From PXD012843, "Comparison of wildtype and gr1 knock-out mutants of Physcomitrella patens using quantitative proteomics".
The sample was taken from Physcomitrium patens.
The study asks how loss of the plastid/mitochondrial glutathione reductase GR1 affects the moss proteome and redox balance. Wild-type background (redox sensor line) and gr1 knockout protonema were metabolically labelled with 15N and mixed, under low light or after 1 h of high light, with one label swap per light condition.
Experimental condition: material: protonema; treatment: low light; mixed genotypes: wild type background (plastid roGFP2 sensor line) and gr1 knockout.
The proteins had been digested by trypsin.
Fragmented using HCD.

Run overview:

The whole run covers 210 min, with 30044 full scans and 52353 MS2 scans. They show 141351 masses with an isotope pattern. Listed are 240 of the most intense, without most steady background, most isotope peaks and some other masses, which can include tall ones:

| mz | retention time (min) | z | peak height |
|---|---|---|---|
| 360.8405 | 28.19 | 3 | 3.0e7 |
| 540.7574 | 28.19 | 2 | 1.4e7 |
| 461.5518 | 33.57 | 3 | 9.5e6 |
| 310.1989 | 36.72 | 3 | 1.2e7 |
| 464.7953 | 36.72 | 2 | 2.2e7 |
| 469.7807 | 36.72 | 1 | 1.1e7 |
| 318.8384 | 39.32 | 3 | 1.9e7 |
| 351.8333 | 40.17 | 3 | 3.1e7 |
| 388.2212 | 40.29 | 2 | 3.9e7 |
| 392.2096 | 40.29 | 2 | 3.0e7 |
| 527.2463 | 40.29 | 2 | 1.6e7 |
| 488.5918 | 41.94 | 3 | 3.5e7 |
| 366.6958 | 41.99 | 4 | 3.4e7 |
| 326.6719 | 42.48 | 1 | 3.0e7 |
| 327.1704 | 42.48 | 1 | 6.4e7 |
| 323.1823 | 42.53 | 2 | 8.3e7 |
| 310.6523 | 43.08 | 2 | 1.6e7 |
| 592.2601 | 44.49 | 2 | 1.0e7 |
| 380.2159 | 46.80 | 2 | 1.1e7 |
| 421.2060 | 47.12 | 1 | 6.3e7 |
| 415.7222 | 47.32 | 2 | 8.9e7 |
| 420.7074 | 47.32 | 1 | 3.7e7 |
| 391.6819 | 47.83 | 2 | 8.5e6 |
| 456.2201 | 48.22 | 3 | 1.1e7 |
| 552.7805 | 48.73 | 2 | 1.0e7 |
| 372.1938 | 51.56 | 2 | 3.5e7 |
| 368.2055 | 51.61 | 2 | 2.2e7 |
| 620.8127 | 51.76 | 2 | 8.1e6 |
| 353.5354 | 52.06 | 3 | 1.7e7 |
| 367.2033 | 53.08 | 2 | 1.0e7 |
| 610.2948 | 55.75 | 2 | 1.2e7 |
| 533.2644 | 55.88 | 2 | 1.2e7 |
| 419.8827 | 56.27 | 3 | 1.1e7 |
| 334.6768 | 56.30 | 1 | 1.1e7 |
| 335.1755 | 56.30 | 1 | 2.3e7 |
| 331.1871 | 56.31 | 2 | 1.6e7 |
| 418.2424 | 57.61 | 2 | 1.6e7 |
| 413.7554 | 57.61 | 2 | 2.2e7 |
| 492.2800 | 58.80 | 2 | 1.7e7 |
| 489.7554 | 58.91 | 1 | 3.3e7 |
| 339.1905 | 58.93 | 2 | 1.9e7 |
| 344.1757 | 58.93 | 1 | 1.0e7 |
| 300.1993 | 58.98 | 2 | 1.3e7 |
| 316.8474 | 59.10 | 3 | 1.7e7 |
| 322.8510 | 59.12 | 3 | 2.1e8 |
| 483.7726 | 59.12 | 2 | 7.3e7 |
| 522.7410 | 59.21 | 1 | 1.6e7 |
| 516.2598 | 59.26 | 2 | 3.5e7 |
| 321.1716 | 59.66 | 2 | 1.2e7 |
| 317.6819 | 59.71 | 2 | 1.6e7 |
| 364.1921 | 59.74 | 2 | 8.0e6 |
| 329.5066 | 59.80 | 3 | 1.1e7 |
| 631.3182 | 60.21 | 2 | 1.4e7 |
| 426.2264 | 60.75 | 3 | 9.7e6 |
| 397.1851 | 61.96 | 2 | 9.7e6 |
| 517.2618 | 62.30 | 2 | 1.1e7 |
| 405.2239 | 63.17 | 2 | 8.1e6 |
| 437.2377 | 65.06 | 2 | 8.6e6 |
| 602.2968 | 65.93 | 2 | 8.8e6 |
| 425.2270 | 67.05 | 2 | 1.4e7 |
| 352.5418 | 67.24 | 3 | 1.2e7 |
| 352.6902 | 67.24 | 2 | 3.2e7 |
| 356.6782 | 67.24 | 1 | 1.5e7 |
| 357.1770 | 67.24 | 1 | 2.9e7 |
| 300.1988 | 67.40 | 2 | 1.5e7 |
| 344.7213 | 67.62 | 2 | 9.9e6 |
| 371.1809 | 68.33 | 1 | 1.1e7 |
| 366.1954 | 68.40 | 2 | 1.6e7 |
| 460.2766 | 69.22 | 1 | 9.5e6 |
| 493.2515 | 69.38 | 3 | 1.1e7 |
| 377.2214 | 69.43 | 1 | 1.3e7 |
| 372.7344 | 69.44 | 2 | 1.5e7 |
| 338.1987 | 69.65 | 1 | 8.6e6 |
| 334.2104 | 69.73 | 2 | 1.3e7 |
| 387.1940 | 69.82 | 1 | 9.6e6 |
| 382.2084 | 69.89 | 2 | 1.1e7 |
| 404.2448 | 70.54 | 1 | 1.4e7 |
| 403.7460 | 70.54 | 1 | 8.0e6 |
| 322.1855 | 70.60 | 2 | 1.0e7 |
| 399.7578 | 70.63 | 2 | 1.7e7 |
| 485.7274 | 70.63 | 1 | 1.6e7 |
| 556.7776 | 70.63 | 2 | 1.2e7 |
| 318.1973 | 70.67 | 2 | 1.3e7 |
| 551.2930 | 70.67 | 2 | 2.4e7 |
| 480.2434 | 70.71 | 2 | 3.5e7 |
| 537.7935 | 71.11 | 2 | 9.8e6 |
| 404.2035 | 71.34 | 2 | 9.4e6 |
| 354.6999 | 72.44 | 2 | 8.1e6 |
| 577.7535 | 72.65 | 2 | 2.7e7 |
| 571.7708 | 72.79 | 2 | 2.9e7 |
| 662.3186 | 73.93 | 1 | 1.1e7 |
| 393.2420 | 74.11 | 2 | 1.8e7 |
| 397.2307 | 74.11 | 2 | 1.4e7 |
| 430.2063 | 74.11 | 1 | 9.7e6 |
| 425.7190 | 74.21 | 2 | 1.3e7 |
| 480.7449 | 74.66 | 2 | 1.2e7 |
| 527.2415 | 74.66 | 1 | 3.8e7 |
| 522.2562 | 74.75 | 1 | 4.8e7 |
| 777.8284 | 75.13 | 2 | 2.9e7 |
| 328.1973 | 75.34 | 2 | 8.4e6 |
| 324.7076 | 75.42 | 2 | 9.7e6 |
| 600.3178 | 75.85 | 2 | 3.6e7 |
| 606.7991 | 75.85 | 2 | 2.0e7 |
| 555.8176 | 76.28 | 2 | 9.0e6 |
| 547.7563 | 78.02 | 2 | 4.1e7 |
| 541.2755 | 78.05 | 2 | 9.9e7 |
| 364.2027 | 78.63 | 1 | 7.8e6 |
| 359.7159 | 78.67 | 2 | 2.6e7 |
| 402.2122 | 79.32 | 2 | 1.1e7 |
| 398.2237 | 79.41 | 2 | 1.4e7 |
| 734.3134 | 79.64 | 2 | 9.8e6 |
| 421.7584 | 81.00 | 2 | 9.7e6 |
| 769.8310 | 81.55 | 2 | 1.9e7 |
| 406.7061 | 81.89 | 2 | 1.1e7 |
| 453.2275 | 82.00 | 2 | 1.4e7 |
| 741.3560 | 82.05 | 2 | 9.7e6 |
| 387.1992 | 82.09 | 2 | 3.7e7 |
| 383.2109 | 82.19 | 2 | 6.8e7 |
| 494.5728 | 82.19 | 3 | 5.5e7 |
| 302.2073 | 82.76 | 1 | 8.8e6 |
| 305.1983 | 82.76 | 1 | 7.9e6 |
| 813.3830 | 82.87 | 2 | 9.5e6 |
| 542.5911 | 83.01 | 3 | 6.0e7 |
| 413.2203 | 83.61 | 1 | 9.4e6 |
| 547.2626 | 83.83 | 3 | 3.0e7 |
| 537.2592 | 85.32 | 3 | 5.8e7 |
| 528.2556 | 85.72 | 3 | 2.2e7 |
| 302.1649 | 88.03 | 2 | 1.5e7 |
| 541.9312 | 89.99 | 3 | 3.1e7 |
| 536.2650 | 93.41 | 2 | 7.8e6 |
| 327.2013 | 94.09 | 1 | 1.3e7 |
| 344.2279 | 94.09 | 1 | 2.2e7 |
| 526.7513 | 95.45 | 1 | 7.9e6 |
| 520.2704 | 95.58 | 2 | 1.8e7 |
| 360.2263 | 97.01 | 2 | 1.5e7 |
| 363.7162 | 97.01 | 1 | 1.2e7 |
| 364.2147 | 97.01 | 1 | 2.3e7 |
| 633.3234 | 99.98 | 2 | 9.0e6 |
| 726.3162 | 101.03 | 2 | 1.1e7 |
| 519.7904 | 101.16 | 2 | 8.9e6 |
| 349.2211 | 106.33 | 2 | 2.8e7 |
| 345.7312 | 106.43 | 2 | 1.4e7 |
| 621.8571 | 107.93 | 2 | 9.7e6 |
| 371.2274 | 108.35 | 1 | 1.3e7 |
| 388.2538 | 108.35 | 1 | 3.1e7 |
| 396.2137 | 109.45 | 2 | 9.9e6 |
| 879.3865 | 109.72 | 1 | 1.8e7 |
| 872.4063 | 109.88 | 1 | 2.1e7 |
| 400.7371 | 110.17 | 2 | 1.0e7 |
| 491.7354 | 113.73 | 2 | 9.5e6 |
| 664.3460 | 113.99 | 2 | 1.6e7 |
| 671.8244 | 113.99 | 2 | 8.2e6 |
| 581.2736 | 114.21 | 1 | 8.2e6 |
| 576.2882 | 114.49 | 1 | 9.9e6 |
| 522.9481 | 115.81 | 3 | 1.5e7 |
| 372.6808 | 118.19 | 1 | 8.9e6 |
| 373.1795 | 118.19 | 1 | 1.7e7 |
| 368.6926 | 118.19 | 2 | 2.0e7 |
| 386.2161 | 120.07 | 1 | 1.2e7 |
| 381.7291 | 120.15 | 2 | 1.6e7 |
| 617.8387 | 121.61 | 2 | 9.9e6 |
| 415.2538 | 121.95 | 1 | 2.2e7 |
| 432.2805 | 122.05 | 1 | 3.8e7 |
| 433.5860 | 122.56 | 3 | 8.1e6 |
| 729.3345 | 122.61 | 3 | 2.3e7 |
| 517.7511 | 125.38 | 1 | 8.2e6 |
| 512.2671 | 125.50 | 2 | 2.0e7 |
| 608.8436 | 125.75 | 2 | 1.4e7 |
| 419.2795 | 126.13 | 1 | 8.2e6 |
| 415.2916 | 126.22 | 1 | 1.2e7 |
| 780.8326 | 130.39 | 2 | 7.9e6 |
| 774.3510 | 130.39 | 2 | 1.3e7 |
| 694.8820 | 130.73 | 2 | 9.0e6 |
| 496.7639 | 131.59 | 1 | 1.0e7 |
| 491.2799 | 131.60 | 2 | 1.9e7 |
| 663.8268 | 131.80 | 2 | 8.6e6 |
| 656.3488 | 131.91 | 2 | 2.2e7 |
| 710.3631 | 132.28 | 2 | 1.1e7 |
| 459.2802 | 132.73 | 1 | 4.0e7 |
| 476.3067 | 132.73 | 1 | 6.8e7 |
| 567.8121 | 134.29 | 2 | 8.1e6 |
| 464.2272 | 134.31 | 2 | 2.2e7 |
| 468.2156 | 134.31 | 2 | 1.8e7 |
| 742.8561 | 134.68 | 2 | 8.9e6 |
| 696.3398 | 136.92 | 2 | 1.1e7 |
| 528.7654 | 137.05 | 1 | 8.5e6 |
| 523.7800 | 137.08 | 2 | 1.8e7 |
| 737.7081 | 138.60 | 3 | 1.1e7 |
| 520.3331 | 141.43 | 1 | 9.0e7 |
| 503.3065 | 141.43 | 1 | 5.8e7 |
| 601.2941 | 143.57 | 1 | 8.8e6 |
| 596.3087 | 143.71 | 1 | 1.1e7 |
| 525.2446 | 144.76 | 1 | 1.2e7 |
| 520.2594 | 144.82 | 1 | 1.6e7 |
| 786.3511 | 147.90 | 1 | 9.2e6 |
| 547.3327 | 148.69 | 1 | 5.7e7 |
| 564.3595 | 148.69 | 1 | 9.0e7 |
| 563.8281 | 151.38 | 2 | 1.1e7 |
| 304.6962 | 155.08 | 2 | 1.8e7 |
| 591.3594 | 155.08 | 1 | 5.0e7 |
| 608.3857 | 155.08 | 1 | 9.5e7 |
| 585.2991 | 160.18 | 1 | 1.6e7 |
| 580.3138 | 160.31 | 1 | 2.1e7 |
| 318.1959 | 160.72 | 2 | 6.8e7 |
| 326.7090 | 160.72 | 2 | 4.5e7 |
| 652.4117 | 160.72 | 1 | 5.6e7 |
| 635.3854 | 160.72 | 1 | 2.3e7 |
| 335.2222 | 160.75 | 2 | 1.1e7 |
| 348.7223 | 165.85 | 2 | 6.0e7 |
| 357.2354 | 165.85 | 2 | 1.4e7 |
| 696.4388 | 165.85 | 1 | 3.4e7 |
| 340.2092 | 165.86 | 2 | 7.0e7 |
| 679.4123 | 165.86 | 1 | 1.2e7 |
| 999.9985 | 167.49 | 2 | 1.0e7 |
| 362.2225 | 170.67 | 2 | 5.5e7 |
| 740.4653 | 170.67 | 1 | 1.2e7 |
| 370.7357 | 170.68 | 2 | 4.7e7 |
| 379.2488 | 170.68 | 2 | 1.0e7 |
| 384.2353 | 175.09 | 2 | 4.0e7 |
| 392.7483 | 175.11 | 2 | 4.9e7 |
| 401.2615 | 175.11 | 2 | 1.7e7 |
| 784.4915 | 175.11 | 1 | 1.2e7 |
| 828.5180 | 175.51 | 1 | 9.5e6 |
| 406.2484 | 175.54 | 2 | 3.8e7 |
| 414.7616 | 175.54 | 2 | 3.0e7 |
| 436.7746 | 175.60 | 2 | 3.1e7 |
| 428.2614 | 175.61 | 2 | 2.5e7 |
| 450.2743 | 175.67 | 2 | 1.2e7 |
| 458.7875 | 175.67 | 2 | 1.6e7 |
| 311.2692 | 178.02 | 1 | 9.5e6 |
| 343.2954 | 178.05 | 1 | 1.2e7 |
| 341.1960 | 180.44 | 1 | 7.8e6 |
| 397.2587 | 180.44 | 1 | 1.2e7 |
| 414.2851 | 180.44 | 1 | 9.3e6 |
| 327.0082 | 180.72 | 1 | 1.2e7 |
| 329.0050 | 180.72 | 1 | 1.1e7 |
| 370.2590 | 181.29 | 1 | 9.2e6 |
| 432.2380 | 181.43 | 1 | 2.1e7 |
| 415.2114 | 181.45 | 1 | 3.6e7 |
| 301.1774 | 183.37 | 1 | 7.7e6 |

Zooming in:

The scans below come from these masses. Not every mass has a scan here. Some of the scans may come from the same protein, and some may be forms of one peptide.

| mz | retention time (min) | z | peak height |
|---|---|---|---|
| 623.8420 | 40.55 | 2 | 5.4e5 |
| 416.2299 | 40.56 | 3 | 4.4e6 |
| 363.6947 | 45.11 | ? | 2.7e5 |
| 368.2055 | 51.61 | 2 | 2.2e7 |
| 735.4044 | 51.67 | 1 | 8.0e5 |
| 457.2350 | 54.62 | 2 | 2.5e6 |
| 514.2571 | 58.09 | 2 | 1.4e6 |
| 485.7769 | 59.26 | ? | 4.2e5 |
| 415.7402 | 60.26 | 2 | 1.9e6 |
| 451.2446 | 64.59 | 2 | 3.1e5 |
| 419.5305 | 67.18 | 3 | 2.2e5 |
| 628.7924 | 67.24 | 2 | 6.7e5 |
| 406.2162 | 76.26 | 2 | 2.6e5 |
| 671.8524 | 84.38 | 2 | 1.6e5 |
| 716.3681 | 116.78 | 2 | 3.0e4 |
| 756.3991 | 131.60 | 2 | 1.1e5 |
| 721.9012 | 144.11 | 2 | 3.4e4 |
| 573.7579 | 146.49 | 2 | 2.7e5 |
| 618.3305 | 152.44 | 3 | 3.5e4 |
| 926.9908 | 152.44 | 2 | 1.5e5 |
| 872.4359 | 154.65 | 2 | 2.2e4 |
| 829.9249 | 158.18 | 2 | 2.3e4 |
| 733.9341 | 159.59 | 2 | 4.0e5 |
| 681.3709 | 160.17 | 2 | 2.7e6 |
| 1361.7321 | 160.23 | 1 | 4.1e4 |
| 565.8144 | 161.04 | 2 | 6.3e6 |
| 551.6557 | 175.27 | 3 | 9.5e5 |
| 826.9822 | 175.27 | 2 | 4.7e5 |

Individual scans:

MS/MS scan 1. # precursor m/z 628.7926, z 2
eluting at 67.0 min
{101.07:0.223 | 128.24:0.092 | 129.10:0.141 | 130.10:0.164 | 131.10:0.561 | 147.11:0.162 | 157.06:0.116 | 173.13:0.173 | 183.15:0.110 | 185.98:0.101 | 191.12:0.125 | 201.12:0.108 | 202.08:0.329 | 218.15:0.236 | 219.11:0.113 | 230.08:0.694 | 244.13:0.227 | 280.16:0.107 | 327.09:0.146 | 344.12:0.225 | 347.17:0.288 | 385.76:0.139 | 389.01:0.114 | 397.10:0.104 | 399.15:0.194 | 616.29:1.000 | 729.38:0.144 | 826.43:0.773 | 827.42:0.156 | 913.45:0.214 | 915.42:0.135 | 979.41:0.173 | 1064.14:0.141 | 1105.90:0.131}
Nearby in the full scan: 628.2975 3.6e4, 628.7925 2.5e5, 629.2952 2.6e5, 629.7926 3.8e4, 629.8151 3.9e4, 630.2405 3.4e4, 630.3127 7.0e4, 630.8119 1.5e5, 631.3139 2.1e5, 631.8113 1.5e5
Assigned peaks: 616.29 y6 | 826.43 y8 | 230.08 b2 | 202.08 a2 | 218.15 y2 | 344.12 b3 | 399.15 int(PDAD) | 147.11 y1 | 327.09 b3-NH3 | 729.38 y7 | 129.10 y1-H2O | 201.12 y2-NH3
First choice: NDNSPLPDADAK
Certainty: almost certain, 99%
Source protein: Uncharacterized protein (LOC112291799, A0A2K1JIX3)

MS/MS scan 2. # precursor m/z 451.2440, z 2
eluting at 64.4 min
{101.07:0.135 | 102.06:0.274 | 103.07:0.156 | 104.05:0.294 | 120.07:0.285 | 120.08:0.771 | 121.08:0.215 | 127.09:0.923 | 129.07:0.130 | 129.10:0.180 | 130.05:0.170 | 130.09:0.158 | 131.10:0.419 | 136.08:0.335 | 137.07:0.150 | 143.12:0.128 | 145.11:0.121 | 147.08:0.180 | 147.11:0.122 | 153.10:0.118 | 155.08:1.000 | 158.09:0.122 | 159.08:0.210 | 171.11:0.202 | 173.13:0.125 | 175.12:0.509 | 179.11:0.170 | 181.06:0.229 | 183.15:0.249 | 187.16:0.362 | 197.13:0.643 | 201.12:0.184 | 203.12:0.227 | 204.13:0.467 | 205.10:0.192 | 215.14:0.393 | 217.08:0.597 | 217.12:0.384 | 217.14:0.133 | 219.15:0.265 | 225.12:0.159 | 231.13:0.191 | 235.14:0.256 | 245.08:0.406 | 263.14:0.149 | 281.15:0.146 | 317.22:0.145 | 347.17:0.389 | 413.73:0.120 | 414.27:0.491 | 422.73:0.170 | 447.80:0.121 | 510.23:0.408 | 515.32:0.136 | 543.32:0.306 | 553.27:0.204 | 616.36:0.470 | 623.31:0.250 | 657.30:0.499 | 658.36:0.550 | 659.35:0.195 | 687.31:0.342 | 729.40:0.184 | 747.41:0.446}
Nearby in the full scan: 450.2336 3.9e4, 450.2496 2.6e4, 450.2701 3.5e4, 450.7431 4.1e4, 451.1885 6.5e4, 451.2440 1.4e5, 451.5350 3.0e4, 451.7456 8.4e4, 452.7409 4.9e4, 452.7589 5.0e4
Assigned peaks: 155.08 b2 | 127.09 a2 | 414.27 y4 | 616.36 y6 | 204.13 y2 | 747.41 y7 | 104.05 immonium M | 729.40 y7-H2O | 129.10 y1-H2O | 422.73 y8++ | 130.09 y1-NH3 | 137.07 b2-H2O | 317.22 y3 | 515.32 y5 | 147.11 y1 | 413.73 y8-H2O++
First choice: GPMTTPIGK
Certainty: almost certain, 99%
Source protein: Isopropylmalate dehydrogenase-like domain-containing protein (LOC112286491, A9TBJ2)

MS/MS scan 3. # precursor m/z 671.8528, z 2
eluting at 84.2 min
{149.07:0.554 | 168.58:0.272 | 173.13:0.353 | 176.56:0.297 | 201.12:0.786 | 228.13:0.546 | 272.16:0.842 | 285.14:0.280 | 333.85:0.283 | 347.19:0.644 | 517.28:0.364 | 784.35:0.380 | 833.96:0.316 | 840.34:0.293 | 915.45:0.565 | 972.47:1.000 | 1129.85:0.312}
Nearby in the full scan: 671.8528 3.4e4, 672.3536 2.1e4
Assigned peaks: 972.47 y10 | 272.16 b3 | 201.12 b2 | 915.45 y9 | 228.13 int(AVG) | 517.28 y5 | 173.13 a2
First choice: SLAVGPAETPGTSR
Certainty: highly likely, 90%
Source protein: ACT domain-containing protein (LOC112275206, A0A2K1IM05)

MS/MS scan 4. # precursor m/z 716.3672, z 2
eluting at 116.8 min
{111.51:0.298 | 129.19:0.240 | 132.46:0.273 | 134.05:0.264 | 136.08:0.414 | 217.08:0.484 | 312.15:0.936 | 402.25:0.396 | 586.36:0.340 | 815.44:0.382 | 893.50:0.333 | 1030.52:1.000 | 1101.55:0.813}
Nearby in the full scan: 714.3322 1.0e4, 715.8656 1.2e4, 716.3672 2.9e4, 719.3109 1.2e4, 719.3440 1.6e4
Assigned peaks: 1030.52 y11 | 312.15 b3-H2O | 1101.55 y12 | 217.08 b2 | 402.25 y4 | 815.44 y8 | 586.36 y6
First choice: DTIAGSANDAIGAVR with an M+1 precursor
Certainty: highly likely, 90%
Source protein: Uncharacterized protein (LOC112273946, A0A2K1ISU4)

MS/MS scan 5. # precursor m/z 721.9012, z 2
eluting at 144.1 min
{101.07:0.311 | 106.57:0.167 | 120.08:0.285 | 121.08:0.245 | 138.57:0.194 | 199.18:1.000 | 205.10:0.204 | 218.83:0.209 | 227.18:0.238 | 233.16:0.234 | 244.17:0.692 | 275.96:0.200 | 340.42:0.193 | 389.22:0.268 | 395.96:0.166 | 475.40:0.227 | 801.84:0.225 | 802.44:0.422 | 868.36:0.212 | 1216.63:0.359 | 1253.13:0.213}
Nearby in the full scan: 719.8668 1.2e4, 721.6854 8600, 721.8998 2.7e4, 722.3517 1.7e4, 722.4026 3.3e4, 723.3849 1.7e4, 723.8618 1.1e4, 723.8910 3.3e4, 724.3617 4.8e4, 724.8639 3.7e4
Assigned peaks: 199.18 a2 | 244.17 y2 | 802.44 y8 | 1216.63 y12 | 227.18 b2
First choice: LIEDGIVTGGMIPK
Certainty: about even, 60%
Source protein: acetylglutamate kinase (PpNAGK, A0JC02), if the peptide is right

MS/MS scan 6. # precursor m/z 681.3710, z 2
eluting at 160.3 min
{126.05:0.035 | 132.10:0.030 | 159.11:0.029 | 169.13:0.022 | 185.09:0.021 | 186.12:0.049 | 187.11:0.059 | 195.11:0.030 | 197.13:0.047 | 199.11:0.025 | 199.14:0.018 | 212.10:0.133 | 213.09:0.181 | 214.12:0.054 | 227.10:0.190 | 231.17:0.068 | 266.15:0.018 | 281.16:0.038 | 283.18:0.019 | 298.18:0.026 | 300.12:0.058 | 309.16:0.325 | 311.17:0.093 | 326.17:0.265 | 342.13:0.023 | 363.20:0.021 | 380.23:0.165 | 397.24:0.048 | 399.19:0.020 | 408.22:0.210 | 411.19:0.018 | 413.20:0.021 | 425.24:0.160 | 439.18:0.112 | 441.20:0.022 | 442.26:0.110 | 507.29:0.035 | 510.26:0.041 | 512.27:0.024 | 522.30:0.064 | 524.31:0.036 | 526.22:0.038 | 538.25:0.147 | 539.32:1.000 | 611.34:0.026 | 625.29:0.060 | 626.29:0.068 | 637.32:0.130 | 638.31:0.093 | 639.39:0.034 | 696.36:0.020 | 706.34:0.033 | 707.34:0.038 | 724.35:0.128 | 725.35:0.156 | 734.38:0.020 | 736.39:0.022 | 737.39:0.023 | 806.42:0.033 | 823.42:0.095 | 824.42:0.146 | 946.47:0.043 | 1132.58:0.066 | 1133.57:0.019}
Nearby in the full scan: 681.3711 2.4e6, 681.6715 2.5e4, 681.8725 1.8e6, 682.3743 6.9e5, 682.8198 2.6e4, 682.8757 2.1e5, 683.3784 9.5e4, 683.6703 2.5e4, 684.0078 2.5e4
Assigned peaks: 539.32 y5 | 309.16 int(PPN) | 326.17 int(PEV) | 408.22 int(VPPN) | 425.24 y4-NH3 | 538.25 int(PDPEV) | 637.32 int(PDPEVV) | 724.35 b7 | 439.18 int(PDPE) | 442.26 y4 | 823.42 b8 | 311.17 int(PNV) | 231.17 y2 | 522.30 y5-NH3 | 625.29 b6 | 187.11 b2 | 300.12 int(SPD) | 706.34 b7-H2O | 132.10 y1 | 159.11 a2 | 342.13 int(DPE) | 441.20 int(DPEV) | 696.36 a7 | 399.19 b4 | 266.15 b3-H2O
First choice: VSPDPEVVPPNVL
Certainty: almost certain, 99%
Source protein: Chlorophyll a-b binding protein, chloroplastic (LOC112286823, A9TED6)

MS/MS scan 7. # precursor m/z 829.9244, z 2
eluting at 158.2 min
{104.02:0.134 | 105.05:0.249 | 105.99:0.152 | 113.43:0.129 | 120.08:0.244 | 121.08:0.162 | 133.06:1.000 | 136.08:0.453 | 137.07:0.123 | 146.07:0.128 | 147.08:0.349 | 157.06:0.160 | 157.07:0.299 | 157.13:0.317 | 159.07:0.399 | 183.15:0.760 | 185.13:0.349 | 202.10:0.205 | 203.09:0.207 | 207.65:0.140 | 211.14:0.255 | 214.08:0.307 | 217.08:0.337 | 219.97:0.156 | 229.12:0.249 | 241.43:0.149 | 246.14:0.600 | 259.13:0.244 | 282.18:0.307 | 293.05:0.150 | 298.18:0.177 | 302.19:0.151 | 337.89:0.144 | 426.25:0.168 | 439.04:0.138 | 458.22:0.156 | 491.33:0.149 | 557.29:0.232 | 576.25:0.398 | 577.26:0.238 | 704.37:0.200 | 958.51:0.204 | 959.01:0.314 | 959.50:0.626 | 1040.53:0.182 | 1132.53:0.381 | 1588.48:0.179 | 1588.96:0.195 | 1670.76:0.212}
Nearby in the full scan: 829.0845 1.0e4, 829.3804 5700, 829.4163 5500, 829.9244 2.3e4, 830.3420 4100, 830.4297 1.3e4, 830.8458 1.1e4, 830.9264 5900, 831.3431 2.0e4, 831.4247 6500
Assigned peaks: 133.06 y1 | 246.14 y2 | 1132.53 b11 | 185.13 b2 | 157.13 a2 | 282.18 int(PIA) | 229.12 y2-NH3 | 120.08 immonium F | 557.29 b6 | 704.37 b7 | 458.22 b5
First choice: LASGEVFGQDQPIALN
Certainty: highly likely, 90%
Source protein: malate dehydrogenase (NADP(+)) (LOC112278796, A0A2K1KZU0)

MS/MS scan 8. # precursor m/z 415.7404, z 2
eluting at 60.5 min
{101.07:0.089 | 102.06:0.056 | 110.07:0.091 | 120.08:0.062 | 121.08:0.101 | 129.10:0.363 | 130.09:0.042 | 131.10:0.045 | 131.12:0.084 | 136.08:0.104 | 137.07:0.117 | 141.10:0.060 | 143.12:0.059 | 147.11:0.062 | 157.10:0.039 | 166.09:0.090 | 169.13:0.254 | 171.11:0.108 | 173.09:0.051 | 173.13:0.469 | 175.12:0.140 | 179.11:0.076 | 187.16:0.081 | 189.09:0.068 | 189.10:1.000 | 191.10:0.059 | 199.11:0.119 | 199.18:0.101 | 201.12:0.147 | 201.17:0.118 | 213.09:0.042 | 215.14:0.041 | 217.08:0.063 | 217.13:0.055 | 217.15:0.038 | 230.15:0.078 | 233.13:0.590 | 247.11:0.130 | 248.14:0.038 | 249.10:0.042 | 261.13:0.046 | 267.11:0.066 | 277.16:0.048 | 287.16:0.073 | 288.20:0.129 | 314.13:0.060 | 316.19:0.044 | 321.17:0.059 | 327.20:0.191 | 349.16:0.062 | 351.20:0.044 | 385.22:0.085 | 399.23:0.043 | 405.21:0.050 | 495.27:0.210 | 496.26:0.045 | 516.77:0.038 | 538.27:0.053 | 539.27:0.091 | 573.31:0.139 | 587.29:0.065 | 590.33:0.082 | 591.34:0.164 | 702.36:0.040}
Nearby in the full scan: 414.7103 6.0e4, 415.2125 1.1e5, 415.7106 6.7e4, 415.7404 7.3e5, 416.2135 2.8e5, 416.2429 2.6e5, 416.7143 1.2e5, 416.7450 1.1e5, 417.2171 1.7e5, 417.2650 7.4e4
Assigned peaks: 175.12 y1 | 288.20 y2 | 199.11 b2 | 171.11 a2 | 399.23 b4
First choice: TPISGSIR
Certainty: about even, 45%
Source protein: Tr-type G domain-containing protein (LOC112277532, A0A2K1IEZ1), if the peptide is right

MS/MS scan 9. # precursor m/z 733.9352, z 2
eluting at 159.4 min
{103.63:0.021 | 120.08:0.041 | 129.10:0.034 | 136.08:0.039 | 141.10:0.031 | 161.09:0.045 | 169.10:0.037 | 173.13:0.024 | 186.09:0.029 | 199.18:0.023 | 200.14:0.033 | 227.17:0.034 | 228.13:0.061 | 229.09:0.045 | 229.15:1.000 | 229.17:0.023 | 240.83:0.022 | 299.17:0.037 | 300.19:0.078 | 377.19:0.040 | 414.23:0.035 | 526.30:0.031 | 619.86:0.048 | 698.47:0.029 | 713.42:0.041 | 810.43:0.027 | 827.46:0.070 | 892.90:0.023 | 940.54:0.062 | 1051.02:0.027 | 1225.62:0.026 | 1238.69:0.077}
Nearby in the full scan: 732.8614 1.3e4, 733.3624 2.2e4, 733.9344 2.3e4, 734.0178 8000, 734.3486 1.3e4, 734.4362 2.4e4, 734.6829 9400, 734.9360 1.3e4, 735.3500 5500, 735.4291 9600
Assigned peaks: 229.15 y2 | 300.19 y3 | 1238.69 b11 | 827.46 b7 | 940.54 b8 | 228.13 int(IN) | 619.86 b11++ | 713.42 b6 | 299.17 int(INA) | 169.10 int(AP) | 414.23 y4 | 227.17 int(LI) | 200.14 int(IN-CO) | 141.10 int(AP-CO) | 186.09 int(NA) | 810.43 b7-NH3 | 199.18 int(LI-CO)
First choice: KETQLINIINAPL
Certainty: almost certain, 99%
Source protein: Uncharacterized protein (LOC112291799, A0A2K1JIX3)

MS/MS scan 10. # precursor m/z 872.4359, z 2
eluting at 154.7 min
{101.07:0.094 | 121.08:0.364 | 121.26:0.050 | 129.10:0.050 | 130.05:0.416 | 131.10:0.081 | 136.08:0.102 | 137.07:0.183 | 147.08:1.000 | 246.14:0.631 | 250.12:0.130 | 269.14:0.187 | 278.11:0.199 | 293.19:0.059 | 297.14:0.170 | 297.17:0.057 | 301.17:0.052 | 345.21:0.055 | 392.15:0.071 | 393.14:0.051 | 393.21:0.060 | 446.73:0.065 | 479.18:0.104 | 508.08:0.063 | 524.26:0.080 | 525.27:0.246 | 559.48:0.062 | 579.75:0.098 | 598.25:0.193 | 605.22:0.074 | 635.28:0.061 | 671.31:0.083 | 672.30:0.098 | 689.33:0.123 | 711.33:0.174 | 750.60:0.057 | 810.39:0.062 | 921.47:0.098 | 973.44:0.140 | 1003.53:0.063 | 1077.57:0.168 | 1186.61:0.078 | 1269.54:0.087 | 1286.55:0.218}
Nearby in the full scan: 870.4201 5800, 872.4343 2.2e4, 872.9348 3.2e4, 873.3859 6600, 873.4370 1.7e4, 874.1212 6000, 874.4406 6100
Assigned peaks: 147.08 y1 | 246.14 y2 | 130.05 y1-NH3 | 1286.55 b12 | 278.11 b2 | 598.25 int(PDADAQ) | 250.12 a2 | 689.33 b6 | 479.18 b4 | 136.08 immonium Y | 672.30 b6-NH3 | 101.07 immonium Q | 1269.54 b12-NH3 | 671.31 b6-H2O | 392.15 b3 | 345.21 y3
First choice: NYNSPLPDADAQIVVQ
Certainty: almost certain, 99%
Source protein: Uncharacterized protein (LOC112291799, A0A2K1JIX3)

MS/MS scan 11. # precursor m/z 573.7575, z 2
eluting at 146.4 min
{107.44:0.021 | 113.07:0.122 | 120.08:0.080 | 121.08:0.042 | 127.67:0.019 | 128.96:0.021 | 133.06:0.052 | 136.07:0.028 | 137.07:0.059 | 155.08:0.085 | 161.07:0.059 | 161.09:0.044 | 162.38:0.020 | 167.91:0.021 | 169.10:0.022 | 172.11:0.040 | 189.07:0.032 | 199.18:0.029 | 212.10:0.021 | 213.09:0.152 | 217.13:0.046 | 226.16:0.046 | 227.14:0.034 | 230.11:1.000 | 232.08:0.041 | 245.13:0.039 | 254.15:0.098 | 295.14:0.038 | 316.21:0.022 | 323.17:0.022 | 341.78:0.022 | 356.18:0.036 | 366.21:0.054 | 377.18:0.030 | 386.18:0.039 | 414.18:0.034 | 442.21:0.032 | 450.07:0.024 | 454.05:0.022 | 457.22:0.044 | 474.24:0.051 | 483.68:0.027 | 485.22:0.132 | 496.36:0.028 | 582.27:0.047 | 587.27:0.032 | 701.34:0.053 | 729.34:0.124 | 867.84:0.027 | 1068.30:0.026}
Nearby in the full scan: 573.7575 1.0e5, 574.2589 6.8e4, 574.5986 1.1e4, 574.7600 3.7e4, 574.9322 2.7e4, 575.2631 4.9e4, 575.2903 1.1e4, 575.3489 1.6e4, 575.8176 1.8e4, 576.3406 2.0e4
Assigned peaks: 230.11 y2 | 213.09 y2-NH3 | 485.22 int(PGVC(cam)A) | 254.15 int(PGV) | 155.08 int(PG) | 120.08 immonium F | 161.07 a2 | 133.06 y1 | 474.24 y4 | 582.27 int(PGVC(cam)AP) | 217.13 int(PF-CO) | 232.08 int(C(cam)A) | 245.13 int(PF) | 414.18 int(PGVC(cam)) | 442.21 b5 | 189.07 b2 | 377.18 y3 | 169.10 int(AP) | 212.10 y2-H2O
First choice: GMPGVC(cam)APFPN
Certainty: almost certain, 99%
Source protein: Chlorophyll a-b binding protein, chloroplastic (LOC112286823, A9TED6)

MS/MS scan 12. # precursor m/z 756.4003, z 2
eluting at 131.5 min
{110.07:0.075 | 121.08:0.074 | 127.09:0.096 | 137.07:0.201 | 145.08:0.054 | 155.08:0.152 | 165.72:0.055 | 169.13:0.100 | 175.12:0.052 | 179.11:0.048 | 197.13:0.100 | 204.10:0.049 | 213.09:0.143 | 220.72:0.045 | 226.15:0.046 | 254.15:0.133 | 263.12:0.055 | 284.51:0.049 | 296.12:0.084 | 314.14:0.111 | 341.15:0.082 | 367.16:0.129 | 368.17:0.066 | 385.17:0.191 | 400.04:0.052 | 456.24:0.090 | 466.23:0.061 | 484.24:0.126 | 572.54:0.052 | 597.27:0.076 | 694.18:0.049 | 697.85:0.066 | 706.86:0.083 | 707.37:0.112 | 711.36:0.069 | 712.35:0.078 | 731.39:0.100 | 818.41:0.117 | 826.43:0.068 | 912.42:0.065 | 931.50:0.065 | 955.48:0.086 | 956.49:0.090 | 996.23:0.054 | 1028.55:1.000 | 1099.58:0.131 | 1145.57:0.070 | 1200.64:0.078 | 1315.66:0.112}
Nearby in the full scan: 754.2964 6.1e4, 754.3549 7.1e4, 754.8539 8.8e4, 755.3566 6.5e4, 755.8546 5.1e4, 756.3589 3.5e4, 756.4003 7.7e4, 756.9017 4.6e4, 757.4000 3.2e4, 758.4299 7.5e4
Assigned peaks: 1028.55 y9 | 385.17 int(PDTA) | 213.09 int(PD) | 1099.58 y10 | 484.24 b5 | 818.41 y7 | 707.37 y13++ 13C | 1315.66 y12 | 314.14 int(PDT) | 197.13 b2 | 731.39 y6 | 169.13 a2 | 456.24 a5 | 956.49 b10 13C | 955.48 b10 | 296.12 int(PDT-H2O) | 706.86 y13++ | 1200.64 y11 | 697.85 y13-H2O++ | 931.50 y8 | 466.23 b5-H2O | 175.12 y1
First choice: VPDTAPISSSPWVR
Certainty: almost certain, 99%
Source protein: ACT domain-containing protein (LOC112275206, A0A2K1IM05)

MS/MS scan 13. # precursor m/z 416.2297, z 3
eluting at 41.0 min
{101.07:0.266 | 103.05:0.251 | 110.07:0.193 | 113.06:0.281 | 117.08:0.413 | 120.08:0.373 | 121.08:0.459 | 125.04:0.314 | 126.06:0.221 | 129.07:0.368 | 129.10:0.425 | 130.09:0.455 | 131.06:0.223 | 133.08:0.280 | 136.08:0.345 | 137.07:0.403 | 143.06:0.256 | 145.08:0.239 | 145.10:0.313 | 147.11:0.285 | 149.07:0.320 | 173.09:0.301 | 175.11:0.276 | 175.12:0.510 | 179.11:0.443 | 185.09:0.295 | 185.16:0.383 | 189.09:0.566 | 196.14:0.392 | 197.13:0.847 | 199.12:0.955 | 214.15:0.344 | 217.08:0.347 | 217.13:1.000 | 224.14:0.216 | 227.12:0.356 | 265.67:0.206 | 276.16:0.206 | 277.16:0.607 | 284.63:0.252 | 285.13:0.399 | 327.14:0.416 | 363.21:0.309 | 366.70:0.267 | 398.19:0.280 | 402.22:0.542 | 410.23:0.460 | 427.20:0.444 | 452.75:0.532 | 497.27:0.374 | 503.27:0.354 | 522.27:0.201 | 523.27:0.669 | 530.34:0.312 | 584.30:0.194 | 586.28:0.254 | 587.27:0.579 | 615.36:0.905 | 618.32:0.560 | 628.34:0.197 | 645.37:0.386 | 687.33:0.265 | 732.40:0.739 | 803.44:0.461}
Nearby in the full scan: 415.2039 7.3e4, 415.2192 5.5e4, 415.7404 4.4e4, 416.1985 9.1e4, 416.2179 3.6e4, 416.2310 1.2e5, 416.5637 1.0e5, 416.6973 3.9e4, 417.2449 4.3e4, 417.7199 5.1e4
Assigned peaks: 732.40 y6 | 402.22 y7++ | 452.75 y8++ | 803.44 y7 | 410.23 p-H2O+++ | 130.09 y1-NH3 | 129.10 y1-H2O | 645.37 y5 | 497.27 b5-H2O | 503.27 y9++ | 214.15 a2 | 530.34 y4 | 147.11 y1 | 366.70 y6++ | 101.07 a1 | 224.14 b2-H2O | 265.67 y4++ | 628.34 y5-NH3 | 584.30 b6-H2O
First choice: QITTASDNLRK
Certainty: almost certain, 99%
Source protein: Uncharacterized protein (LOC112291799, A0A2K1JIX3)

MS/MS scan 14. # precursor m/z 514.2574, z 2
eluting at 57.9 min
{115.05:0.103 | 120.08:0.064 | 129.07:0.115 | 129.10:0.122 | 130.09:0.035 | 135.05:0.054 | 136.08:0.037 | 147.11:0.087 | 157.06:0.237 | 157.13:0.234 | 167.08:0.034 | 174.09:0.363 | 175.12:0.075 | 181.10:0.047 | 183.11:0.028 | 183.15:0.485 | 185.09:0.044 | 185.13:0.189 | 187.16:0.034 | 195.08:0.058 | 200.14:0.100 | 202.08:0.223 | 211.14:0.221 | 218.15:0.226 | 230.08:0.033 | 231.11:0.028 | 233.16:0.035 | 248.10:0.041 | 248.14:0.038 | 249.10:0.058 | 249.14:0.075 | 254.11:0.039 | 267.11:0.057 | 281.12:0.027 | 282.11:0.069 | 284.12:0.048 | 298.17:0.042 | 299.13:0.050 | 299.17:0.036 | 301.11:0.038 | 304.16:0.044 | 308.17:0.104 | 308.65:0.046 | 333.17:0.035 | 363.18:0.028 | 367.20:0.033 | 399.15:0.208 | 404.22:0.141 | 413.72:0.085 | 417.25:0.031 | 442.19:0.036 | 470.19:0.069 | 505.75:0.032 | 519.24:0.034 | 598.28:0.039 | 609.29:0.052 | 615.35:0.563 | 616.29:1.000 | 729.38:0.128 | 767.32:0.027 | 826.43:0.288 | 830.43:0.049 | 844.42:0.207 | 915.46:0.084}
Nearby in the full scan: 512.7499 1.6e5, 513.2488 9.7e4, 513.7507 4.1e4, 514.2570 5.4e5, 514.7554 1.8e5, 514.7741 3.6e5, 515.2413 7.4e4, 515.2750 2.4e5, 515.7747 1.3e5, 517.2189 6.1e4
Compared with scan 1, this peptide measures about 229.07 Da lighter. Recurring here: that scan's y1, y2, y6, y7 and y8.
Assigned peaks: 616.29 y6 | 174.09 a2 | 826.43 y8 | 218.15 y2 | 202.08 b2 | 399.15 int(PDAD) | 404.22 y4 | 729.38 y7 | 129.10 y1-H2O | 200.14 y2-H2O | 147.11 y1 | 413.72 y8++ | 470.19 int(PDADA) | 282.11 b3-NH3 | 609.29 int(PLPDAD) | 299.13 b3 | 284.12 int(PDA) | 308.65 y6++ | 298.17 int(SPL) | 598.28 y6-H2O | 130.09 y1-NH3 | 333.17 y3 | 519.24 y5 | 505.75 p-NH3++ | 281.12 b3-H2O
First choice: NSPLPDADAK
Certainty: almost certain, 99%
Source protein: Uncharacterized protein (LOC112291799, A0A2K1JIX3)

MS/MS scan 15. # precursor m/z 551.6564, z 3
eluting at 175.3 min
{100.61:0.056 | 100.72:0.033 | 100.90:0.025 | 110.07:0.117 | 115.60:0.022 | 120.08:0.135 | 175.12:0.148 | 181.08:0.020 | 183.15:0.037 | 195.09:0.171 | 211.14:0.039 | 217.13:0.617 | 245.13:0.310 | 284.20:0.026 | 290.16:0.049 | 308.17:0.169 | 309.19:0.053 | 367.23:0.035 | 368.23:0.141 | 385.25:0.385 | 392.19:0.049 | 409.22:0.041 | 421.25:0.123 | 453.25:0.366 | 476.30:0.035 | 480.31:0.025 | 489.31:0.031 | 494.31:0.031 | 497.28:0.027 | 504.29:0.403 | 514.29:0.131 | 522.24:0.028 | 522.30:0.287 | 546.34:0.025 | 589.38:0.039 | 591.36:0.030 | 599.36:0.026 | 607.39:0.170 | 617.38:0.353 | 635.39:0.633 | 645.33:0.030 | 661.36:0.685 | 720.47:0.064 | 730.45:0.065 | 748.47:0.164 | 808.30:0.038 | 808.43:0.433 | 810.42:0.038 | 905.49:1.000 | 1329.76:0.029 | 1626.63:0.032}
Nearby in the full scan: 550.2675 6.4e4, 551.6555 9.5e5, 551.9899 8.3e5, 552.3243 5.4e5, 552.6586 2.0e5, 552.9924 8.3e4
Assigned peaks: 905.49 y7 | 661.36 y5 | 635.39 b6 | 217.13 int(PF-CO) | 808.43 y6 | 504.29 b5-H2O | 385.25 y3 | 453.25 y7++ | 617.38 b6-H2O | 245.13 int(PF) | 522.30 b5 | 195.09 b2 | 607.39 a6 | 308.17 b3 | 748.47 b7 | 175.12 y1 | 368.23 y3-NH3 | 120.08 immonium F | 514.29 y4 | 421.25 b4 | 110.07 immonium H | 730.45 b7-H2O | 720.47 a7 | 309.19 b6-H2O++ | 392.19 int(PFF) | 290.16 b3-H2O | 211.14 int(IP) | 183.15 int(IP-CO) | 494.31 a5 | 284.20 int(GLL)
First choice: HGLLTLIPFFEPIR
Certainty: almost certain, 99%
Source protein: Uncharacterized protein (LOC112291799, A0A2K1JIX3)

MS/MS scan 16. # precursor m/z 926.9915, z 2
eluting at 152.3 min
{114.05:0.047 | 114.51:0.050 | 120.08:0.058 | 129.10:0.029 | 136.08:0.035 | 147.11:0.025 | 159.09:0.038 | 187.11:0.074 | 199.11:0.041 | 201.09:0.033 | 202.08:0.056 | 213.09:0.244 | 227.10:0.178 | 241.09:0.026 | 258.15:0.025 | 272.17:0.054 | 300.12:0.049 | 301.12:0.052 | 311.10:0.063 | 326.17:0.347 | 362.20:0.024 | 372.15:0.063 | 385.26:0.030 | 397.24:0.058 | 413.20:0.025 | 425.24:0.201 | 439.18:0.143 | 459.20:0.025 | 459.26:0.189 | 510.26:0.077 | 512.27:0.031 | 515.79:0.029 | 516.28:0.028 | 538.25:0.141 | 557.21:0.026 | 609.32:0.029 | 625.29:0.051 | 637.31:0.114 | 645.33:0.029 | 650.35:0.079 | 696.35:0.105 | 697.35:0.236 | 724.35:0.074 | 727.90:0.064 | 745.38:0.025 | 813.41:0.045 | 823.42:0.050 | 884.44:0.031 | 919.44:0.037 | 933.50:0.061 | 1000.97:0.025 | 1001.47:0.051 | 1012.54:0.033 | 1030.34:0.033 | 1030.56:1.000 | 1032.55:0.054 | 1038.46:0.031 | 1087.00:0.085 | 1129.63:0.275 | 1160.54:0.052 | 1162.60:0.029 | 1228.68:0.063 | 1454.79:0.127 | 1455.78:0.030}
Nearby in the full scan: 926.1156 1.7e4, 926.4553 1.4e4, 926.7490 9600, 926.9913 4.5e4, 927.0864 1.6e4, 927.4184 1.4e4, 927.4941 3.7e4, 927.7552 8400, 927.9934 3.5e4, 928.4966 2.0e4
Against scan 6, this peptide measures about 491.24 Da heavier. Shared peaks include scan 6's b2, b6, b7 and b8. Moved by the same mass: that scan's y4 to 933.50 (y8 here), y5 to 1030.56 (y9 here).
Assigned peaks: 1030.56 y9 | 326.17 int(PEV) | 1129.63 y10 | 425.24 int(PEVV) | 439.18 int(PDPE) | 538.25 int(PDPEV) | 1454.79 y13 | 696.35 a7 | 650.35 int(PPNVLE) | 510.26 y4 | 187.11 b2 | 724.35 b7 | 727.90 y13++ | 1228.68 y11 | 933.50 y8 | 625.29 b6 | 823.42 b8 | 300.12 int(SPD) | 136.08 immonium Y | 1012.54 y9-H2O | 129.10 y1-H2O | 515.79 y9++ | 147.11 y1
First choice: VSPDPEVVPPNVLEYAK
Certainty: almost certain, 99%
Source protein: Chlorophyll a-b binding protein, chloroplastic (LOC112286823, A9TED6)

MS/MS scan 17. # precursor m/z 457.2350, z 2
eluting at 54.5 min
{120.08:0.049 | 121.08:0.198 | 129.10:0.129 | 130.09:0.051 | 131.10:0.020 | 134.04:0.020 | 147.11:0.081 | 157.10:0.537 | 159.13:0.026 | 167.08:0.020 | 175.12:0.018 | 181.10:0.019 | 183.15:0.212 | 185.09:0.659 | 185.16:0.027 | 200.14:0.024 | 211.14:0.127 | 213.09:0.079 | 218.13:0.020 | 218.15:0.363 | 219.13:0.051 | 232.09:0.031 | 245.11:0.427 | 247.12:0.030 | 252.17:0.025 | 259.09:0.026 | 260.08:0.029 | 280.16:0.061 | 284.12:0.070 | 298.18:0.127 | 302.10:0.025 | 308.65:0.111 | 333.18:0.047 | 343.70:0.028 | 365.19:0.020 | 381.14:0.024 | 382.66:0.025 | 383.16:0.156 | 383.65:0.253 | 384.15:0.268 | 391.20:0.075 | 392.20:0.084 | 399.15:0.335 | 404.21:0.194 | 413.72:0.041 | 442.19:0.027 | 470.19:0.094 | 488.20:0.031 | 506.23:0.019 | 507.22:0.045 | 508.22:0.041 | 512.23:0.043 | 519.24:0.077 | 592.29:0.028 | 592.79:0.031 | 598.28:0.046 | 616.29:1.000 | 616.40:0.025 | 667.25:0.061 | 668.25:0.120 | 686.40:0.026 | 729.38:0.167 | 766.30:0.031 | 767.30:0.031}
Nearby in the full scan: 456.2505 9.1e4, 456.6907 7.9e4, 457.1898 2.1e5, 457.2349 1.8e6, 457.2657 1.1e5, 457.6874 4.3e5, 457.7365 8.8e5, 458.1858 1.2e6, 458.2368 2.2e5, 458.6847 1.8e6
Compared with scan 14, the neutral mass is about 114.04 Da lighter. Recurring here: that scan's y2, y3, y4, y5, y6, y6++, y7 and y8++. Moved by the same mass: scan 14's b3 to 185.09 (b2 here).
Assigned peaks: 616.29 y6 | 185.09 b2 | 157.10 a2 | 218.15 y2 | 399.15 int(PDAD) | 183.15 int(PL-CO) | 404.21 y4 | 729.38 y7 | 129.10 y1-H2O | 211.14 int(PL) | 298.18 b3 | 308.65 y6++ | 470.19 int(PDADA) | 147.11 y1 | 213.09 int(PD) | 519.24 y5 | 284.12 int(PDA) | 280.16 b3-H2O | 130.09 y1-NH3 | 333.18 y3 | 598.28 y6-H2O | 413.72 y8++ | 302.10 int(DAD) | 200.14 y2-H2O | 365.19 y7++ | 167.08 b2-H2O
First choice: SPLPDADAK
Certainty: almost certain, 99%
Source protein: Uncharacterized protein (LOC112291799, A0A2K1JIX3)

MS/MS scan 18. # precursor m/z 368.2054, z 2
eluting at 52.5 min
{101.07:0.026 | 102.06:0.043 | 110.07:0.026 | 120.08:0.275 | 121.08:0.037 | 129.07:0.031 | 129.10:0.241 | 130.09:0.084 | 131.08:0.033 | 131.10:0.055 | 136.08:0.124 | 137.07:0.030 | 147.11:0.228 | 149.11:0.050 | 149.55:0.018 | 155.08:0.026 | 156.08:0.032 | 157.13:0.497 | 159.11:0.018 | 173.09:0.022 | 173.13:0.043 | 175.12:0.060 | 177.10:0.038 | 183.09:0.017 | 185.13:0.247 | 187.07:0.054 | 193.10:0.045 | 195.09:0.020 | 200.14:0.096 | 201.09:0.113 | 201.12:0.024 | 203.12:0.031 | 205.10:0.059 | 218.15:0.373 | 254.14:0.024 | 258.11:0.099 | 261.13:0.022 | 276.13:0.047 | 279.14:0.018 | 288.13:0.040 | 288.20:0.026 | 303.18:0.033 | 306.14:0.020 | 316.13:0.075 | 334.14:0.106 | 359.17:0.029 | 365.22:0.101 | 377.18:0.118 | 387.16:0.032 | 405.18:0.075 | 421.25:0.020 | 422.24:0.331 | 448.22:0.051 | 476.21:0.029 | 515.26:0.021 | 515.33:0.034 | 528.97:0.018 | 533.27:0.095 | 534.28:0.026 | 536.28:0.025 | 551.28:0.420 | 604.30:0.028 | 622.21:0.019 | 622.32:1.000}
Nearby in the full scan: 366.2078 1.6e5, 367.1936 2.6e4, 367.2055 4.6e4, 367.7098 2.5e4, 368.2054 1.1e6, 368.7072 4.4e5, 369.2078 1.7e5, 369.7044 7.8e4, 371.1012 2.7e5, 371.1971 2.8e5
Assigned peaks: 622.32 y6 | 157.13 a2 | 551.28 y5 | 218.15 y2 | 422.24 y4 | 120.08 immonium F | 185.13 b2 | 129.10 y1-H2O | 147.11 y1 | 201.09 int(AE) | 334.14 int(EGF) | 365.22 y3 | 258.11 int(AEG) | 200.14 y2-H2O | 533.27 y5-H2O | 130.09 y1-NH3 | 316.13 int(EGF-H2O) | 405.18 int(AEGF) | 205.10 int(GF) | 187.07 int(EG) | 276.13 int(GFA) | 102.06 immonium E | 177.10 int(GF-CO) | 604.30 y6-H2O | 201.12 y2-NH3 | 173.09 int(AE-CO)
First choice: IAEGFAK
Certainty: almost certain, 99%
Source protein: Uncharacterized protein (LOC112291799, A0A2K1JIX3)

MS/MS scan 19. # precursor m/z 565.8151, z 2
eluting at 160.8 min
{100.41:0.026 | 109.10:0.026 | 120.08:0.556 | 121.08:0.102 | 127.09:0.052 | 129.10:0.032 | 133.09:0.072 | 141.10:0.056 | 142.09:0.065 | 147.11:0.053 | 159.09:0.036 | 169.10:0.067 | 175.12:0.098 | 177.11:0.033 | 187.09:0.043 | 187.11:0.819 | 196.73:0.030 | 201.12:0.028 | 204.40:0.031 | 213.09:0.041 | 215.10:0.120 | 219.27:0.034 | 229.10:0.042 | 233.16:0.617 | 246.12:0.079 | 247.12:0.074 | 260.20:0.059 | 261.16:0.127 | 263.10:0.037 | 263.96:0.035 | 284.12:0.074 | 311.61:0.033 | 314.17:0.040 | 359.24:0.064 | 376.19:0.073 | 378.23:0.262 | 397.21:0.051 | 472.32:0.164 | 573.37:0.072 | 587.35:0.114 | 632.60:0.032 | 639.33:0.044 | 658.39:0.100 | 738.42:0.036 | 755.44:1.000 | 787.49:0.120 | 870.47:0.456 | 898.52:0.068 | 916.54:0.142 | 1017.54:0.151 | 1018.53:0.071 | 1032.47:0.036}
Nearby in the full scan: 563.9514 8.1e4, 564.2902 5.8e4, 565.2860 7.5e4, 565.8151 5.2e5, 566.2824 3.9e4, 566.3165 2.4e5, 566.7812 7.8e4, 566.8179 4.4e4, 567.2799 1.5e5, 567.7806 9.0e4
Assigned peaks: 755.44 y7 | 233.16 a2 | 120.08 immonium F | 870.47 y8 | 378.23 y7++ | 472.32 y4 | 1017.54 y9 | 261.16 b2 | 587.35 y5 | 658.39 y6 | 175.12 y1 | 284.12 int(DPA) | 376.19 b3 | 169.10 int(PA) | 359.24 y3 | 141.10 int(PA-CO) | 397.21 int(PADL) | 213.09 int(DP) | 263.10 int(FD) | 738.42 y7-NH3
First choice: IFDPADLLAR
Certainty: almost certain, 99%
Source protein: Chlorophyll a-b binding protein, chloroplastic (LOC112286823, A9TED6)

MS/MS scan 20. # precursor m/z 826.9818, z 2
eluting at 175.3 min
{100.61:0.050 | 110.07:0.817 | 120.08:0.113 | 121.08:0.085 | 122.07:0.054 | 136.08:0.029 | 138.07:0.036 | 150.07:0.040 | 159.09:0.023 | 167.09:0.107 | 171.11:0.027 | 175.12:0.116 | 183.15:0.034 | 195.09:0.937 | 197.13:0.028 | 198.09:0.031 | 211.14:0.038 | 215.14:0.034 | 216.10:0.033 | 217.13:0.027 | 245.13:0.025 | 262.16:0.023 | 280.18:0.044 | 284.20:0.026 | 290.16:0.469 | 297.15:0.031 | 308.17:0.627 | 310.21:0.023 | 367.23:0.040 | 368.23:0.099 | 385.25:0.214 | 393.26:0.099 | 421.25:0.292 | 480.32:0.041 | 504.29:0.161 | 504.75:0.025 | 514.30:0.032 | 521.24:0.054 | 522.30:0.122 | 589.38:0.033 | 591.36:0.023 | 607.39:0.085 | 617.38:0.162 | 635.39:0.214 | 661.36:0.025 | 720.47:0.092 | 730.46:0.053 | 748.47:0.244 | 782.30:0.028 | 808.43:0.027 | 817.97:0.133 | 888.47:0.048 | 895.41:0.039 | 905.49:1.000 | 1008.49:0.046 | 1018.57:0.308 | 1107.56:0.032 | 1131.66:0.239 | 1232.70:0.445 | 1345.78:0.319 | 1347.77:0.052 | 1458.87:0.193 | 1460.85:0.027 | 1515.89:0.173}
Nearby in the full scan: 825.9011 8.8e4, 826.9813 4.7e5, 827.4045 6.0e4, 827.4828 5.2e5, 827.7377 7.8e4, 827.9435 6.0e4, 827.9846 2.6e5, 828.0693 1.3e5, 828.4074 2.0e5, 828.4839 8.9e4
Same neutral mass as scan 15, at another charge and at about the same time. The peaks in common include scan 15's b6, b7, y1, y3, y4, y5, y6 and y7.
Assigned peaks: 905.49 y7 | 195.09 b2 | 110.07 immonium H | 308.17 b3 | 290.16 b3-H2O | 1232.70 y10 | 1345.78 y11 | 1018.57 y8 | 421.25 b4 | 748.47 b7 | 1131.66 y9 | 635.39 b6 | 385.25 y3 | 1458.87 y12 | 1515.89 y13 | 617.38 b6-H2O | 504.29 b5-H2O | 817.97 p-H2O++ | 522.30 b5 | 175.12 y1 | 120.08 immonium F | 167.09 a2 | 368.23 y3-NH3 | 393.26 a4 | 720.47 a7 | 607.39 a6 | 521.24 int(PFFE) | 730.46 b7-H2O | 888.47 y7-NH3 | 280.18 a3 | 211.14 int(IP) | 215.14 int(LT) | 183.15 int(IP-CO) | 514.30 y4 | 197.13 int(LT-H2O) | 171.11 int(GL) | 808.43 y6 | 217.13 int(PF-CO) | 284.20 int(GLL) | 661.36 y5 | 245.13 int(PF)
First choice: HGLLTLIPFFEPIR
Certainty: almost certain, 99%
Source protein: Uncharacterized protein (LOC112291799, A0A2K1JIX3)

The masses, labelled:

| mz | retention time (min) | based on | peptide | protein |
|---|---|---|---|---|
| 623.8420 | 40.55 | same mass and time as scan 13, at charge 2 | QITTASDNLRK | Uncharacterized protein (A0A2K1JIX3) |
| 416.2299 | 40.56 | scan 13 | QITTASDNLRK | Uncharacterized protein (A0A2K1JIX3) |
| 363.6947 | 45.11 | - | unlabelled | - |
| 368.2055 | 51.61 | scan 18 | IAEGFAK | Uncharacterized protein (A0A2K1JIX3) |
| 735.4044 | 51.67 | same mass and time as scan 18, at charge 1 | IAEGFAK | Uncharacterized protein (A0A2K1JIX3) |
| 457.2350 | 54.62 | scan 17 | SPLPDADAK | Uncharacterized protein (A0A2K1JIX3) |
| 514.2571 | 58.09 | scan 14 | NSPLPDADAK | Uncharacterized protein (A0A2K1JIX3) |
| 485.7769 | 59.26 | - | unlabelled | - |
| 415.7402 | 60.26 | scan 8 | TPISGSIR (only a guess) | Tr-type G domain-containing protein (A0A2K1IEZ1), if the peptide is right |
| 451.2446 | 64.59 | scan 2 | GPMTTPIGK | Isopropylmalate dehydrogenase-like domain-containing protein (A9TBJ2) |
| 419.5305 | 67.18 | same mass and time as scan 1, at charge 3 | NDNSPLPDADAK | Uncharacterized protein (A0A2K1JIX3) |
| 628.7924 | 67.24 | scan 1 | NDNSPLPDADAK | Uncharacterized protein (A0A2K1JIX3) |
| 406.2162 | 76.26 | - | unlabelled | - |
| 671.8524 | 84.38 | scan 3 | SLAVGPAETPGTSR | ACT domain-containing protein (A0A2K1IM05) |
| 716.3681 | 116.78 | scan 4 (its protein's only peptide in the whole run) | DTIAGSANDAIGAVR with an M+1 precursor | Uncharacterized protein (A0A2K1ISU4) (rests on one peptide) |
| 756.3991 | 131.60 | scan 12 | VPDTAPISSSPWVR | ACT domain-containing protein (A0A2K1IM05) |
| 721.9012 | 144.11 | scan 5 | LIEDGIVTGGMIPK (uncertain) | PpNAGK, if the peptide is right |
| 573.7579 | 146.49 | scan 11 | GMPGVC(cam)APFPN | Chlorophyll a-b binding protein, chloroplastic (A9TED6) |
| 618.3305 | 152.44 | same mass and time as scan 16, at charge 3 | VSPDPEVVPPNVLEYAK | Chlorophyll a-b binding protein, chloroplastic (A9TED6) |
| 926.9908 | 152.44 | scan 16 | VSPDPEVVPPNVLEYAK | Chlorophyll a-b binding protein, chloroplastic (A9TED6) |
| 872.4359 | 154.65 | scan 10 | NYNSPLPDADAQIVVQ | Uncharacterized protein (A0A2K1JIX3) |
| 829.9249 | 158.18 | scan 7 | LASGEVFGQDQPIALN | malate dehydrogenase (NADP(+)) (A0A2K1KZU0) |
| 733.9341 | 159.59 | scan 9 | KETQLINIINAPL | Uncharacterized protein (A0A2K1JIX3) |
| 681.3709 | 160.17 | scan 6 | VSPDPEVVPPNVL | Chlorophyll a-b binding protein, chloroplastic (A9TED6) |
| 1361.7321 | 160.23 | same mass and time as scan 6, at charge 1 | VSPDPEVVPPNVL | Chlorophyll a-b binding protein, chloroplastic (A9TED6) |
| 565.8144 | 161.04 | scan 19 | IFDPADLLAR | Chlorophyll a-b binding protein, chloroplastic (A9TED6) |
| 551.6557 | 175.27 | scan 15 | HGLLTLIPFFEPIR | Uncharacterized protein (A0A2K1JIX3) |
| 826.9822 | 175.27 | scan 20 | HGLLTLIPFFEPIR | Uncharacterized protein (A0A2K1JIX3) |

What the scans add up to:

- Scans 1, 9, 10, 13, 14, 15, 17, 18 and 20: 8 peptides of Uncharacterized protein (LOC112291799, A0A2K1JIX3). These scans cover residues 37-59, 64-70, 89-100, 124-137 and 260-275 of its 543 residues.
- Scans 3 and 12: 2 peptides of ACT domain-containing protein (LOC112275206, A0A2K1IM05). These scans cover residues 66-79 and 348-361 of its 492 residues.
- Scans 6, 11, 16 and 19: 4 peptides of Chlorophyll a-b binding protein, chloroplastic (LOC112286823, A9TED6). These scans cover residues 41-78 of its 244 residues.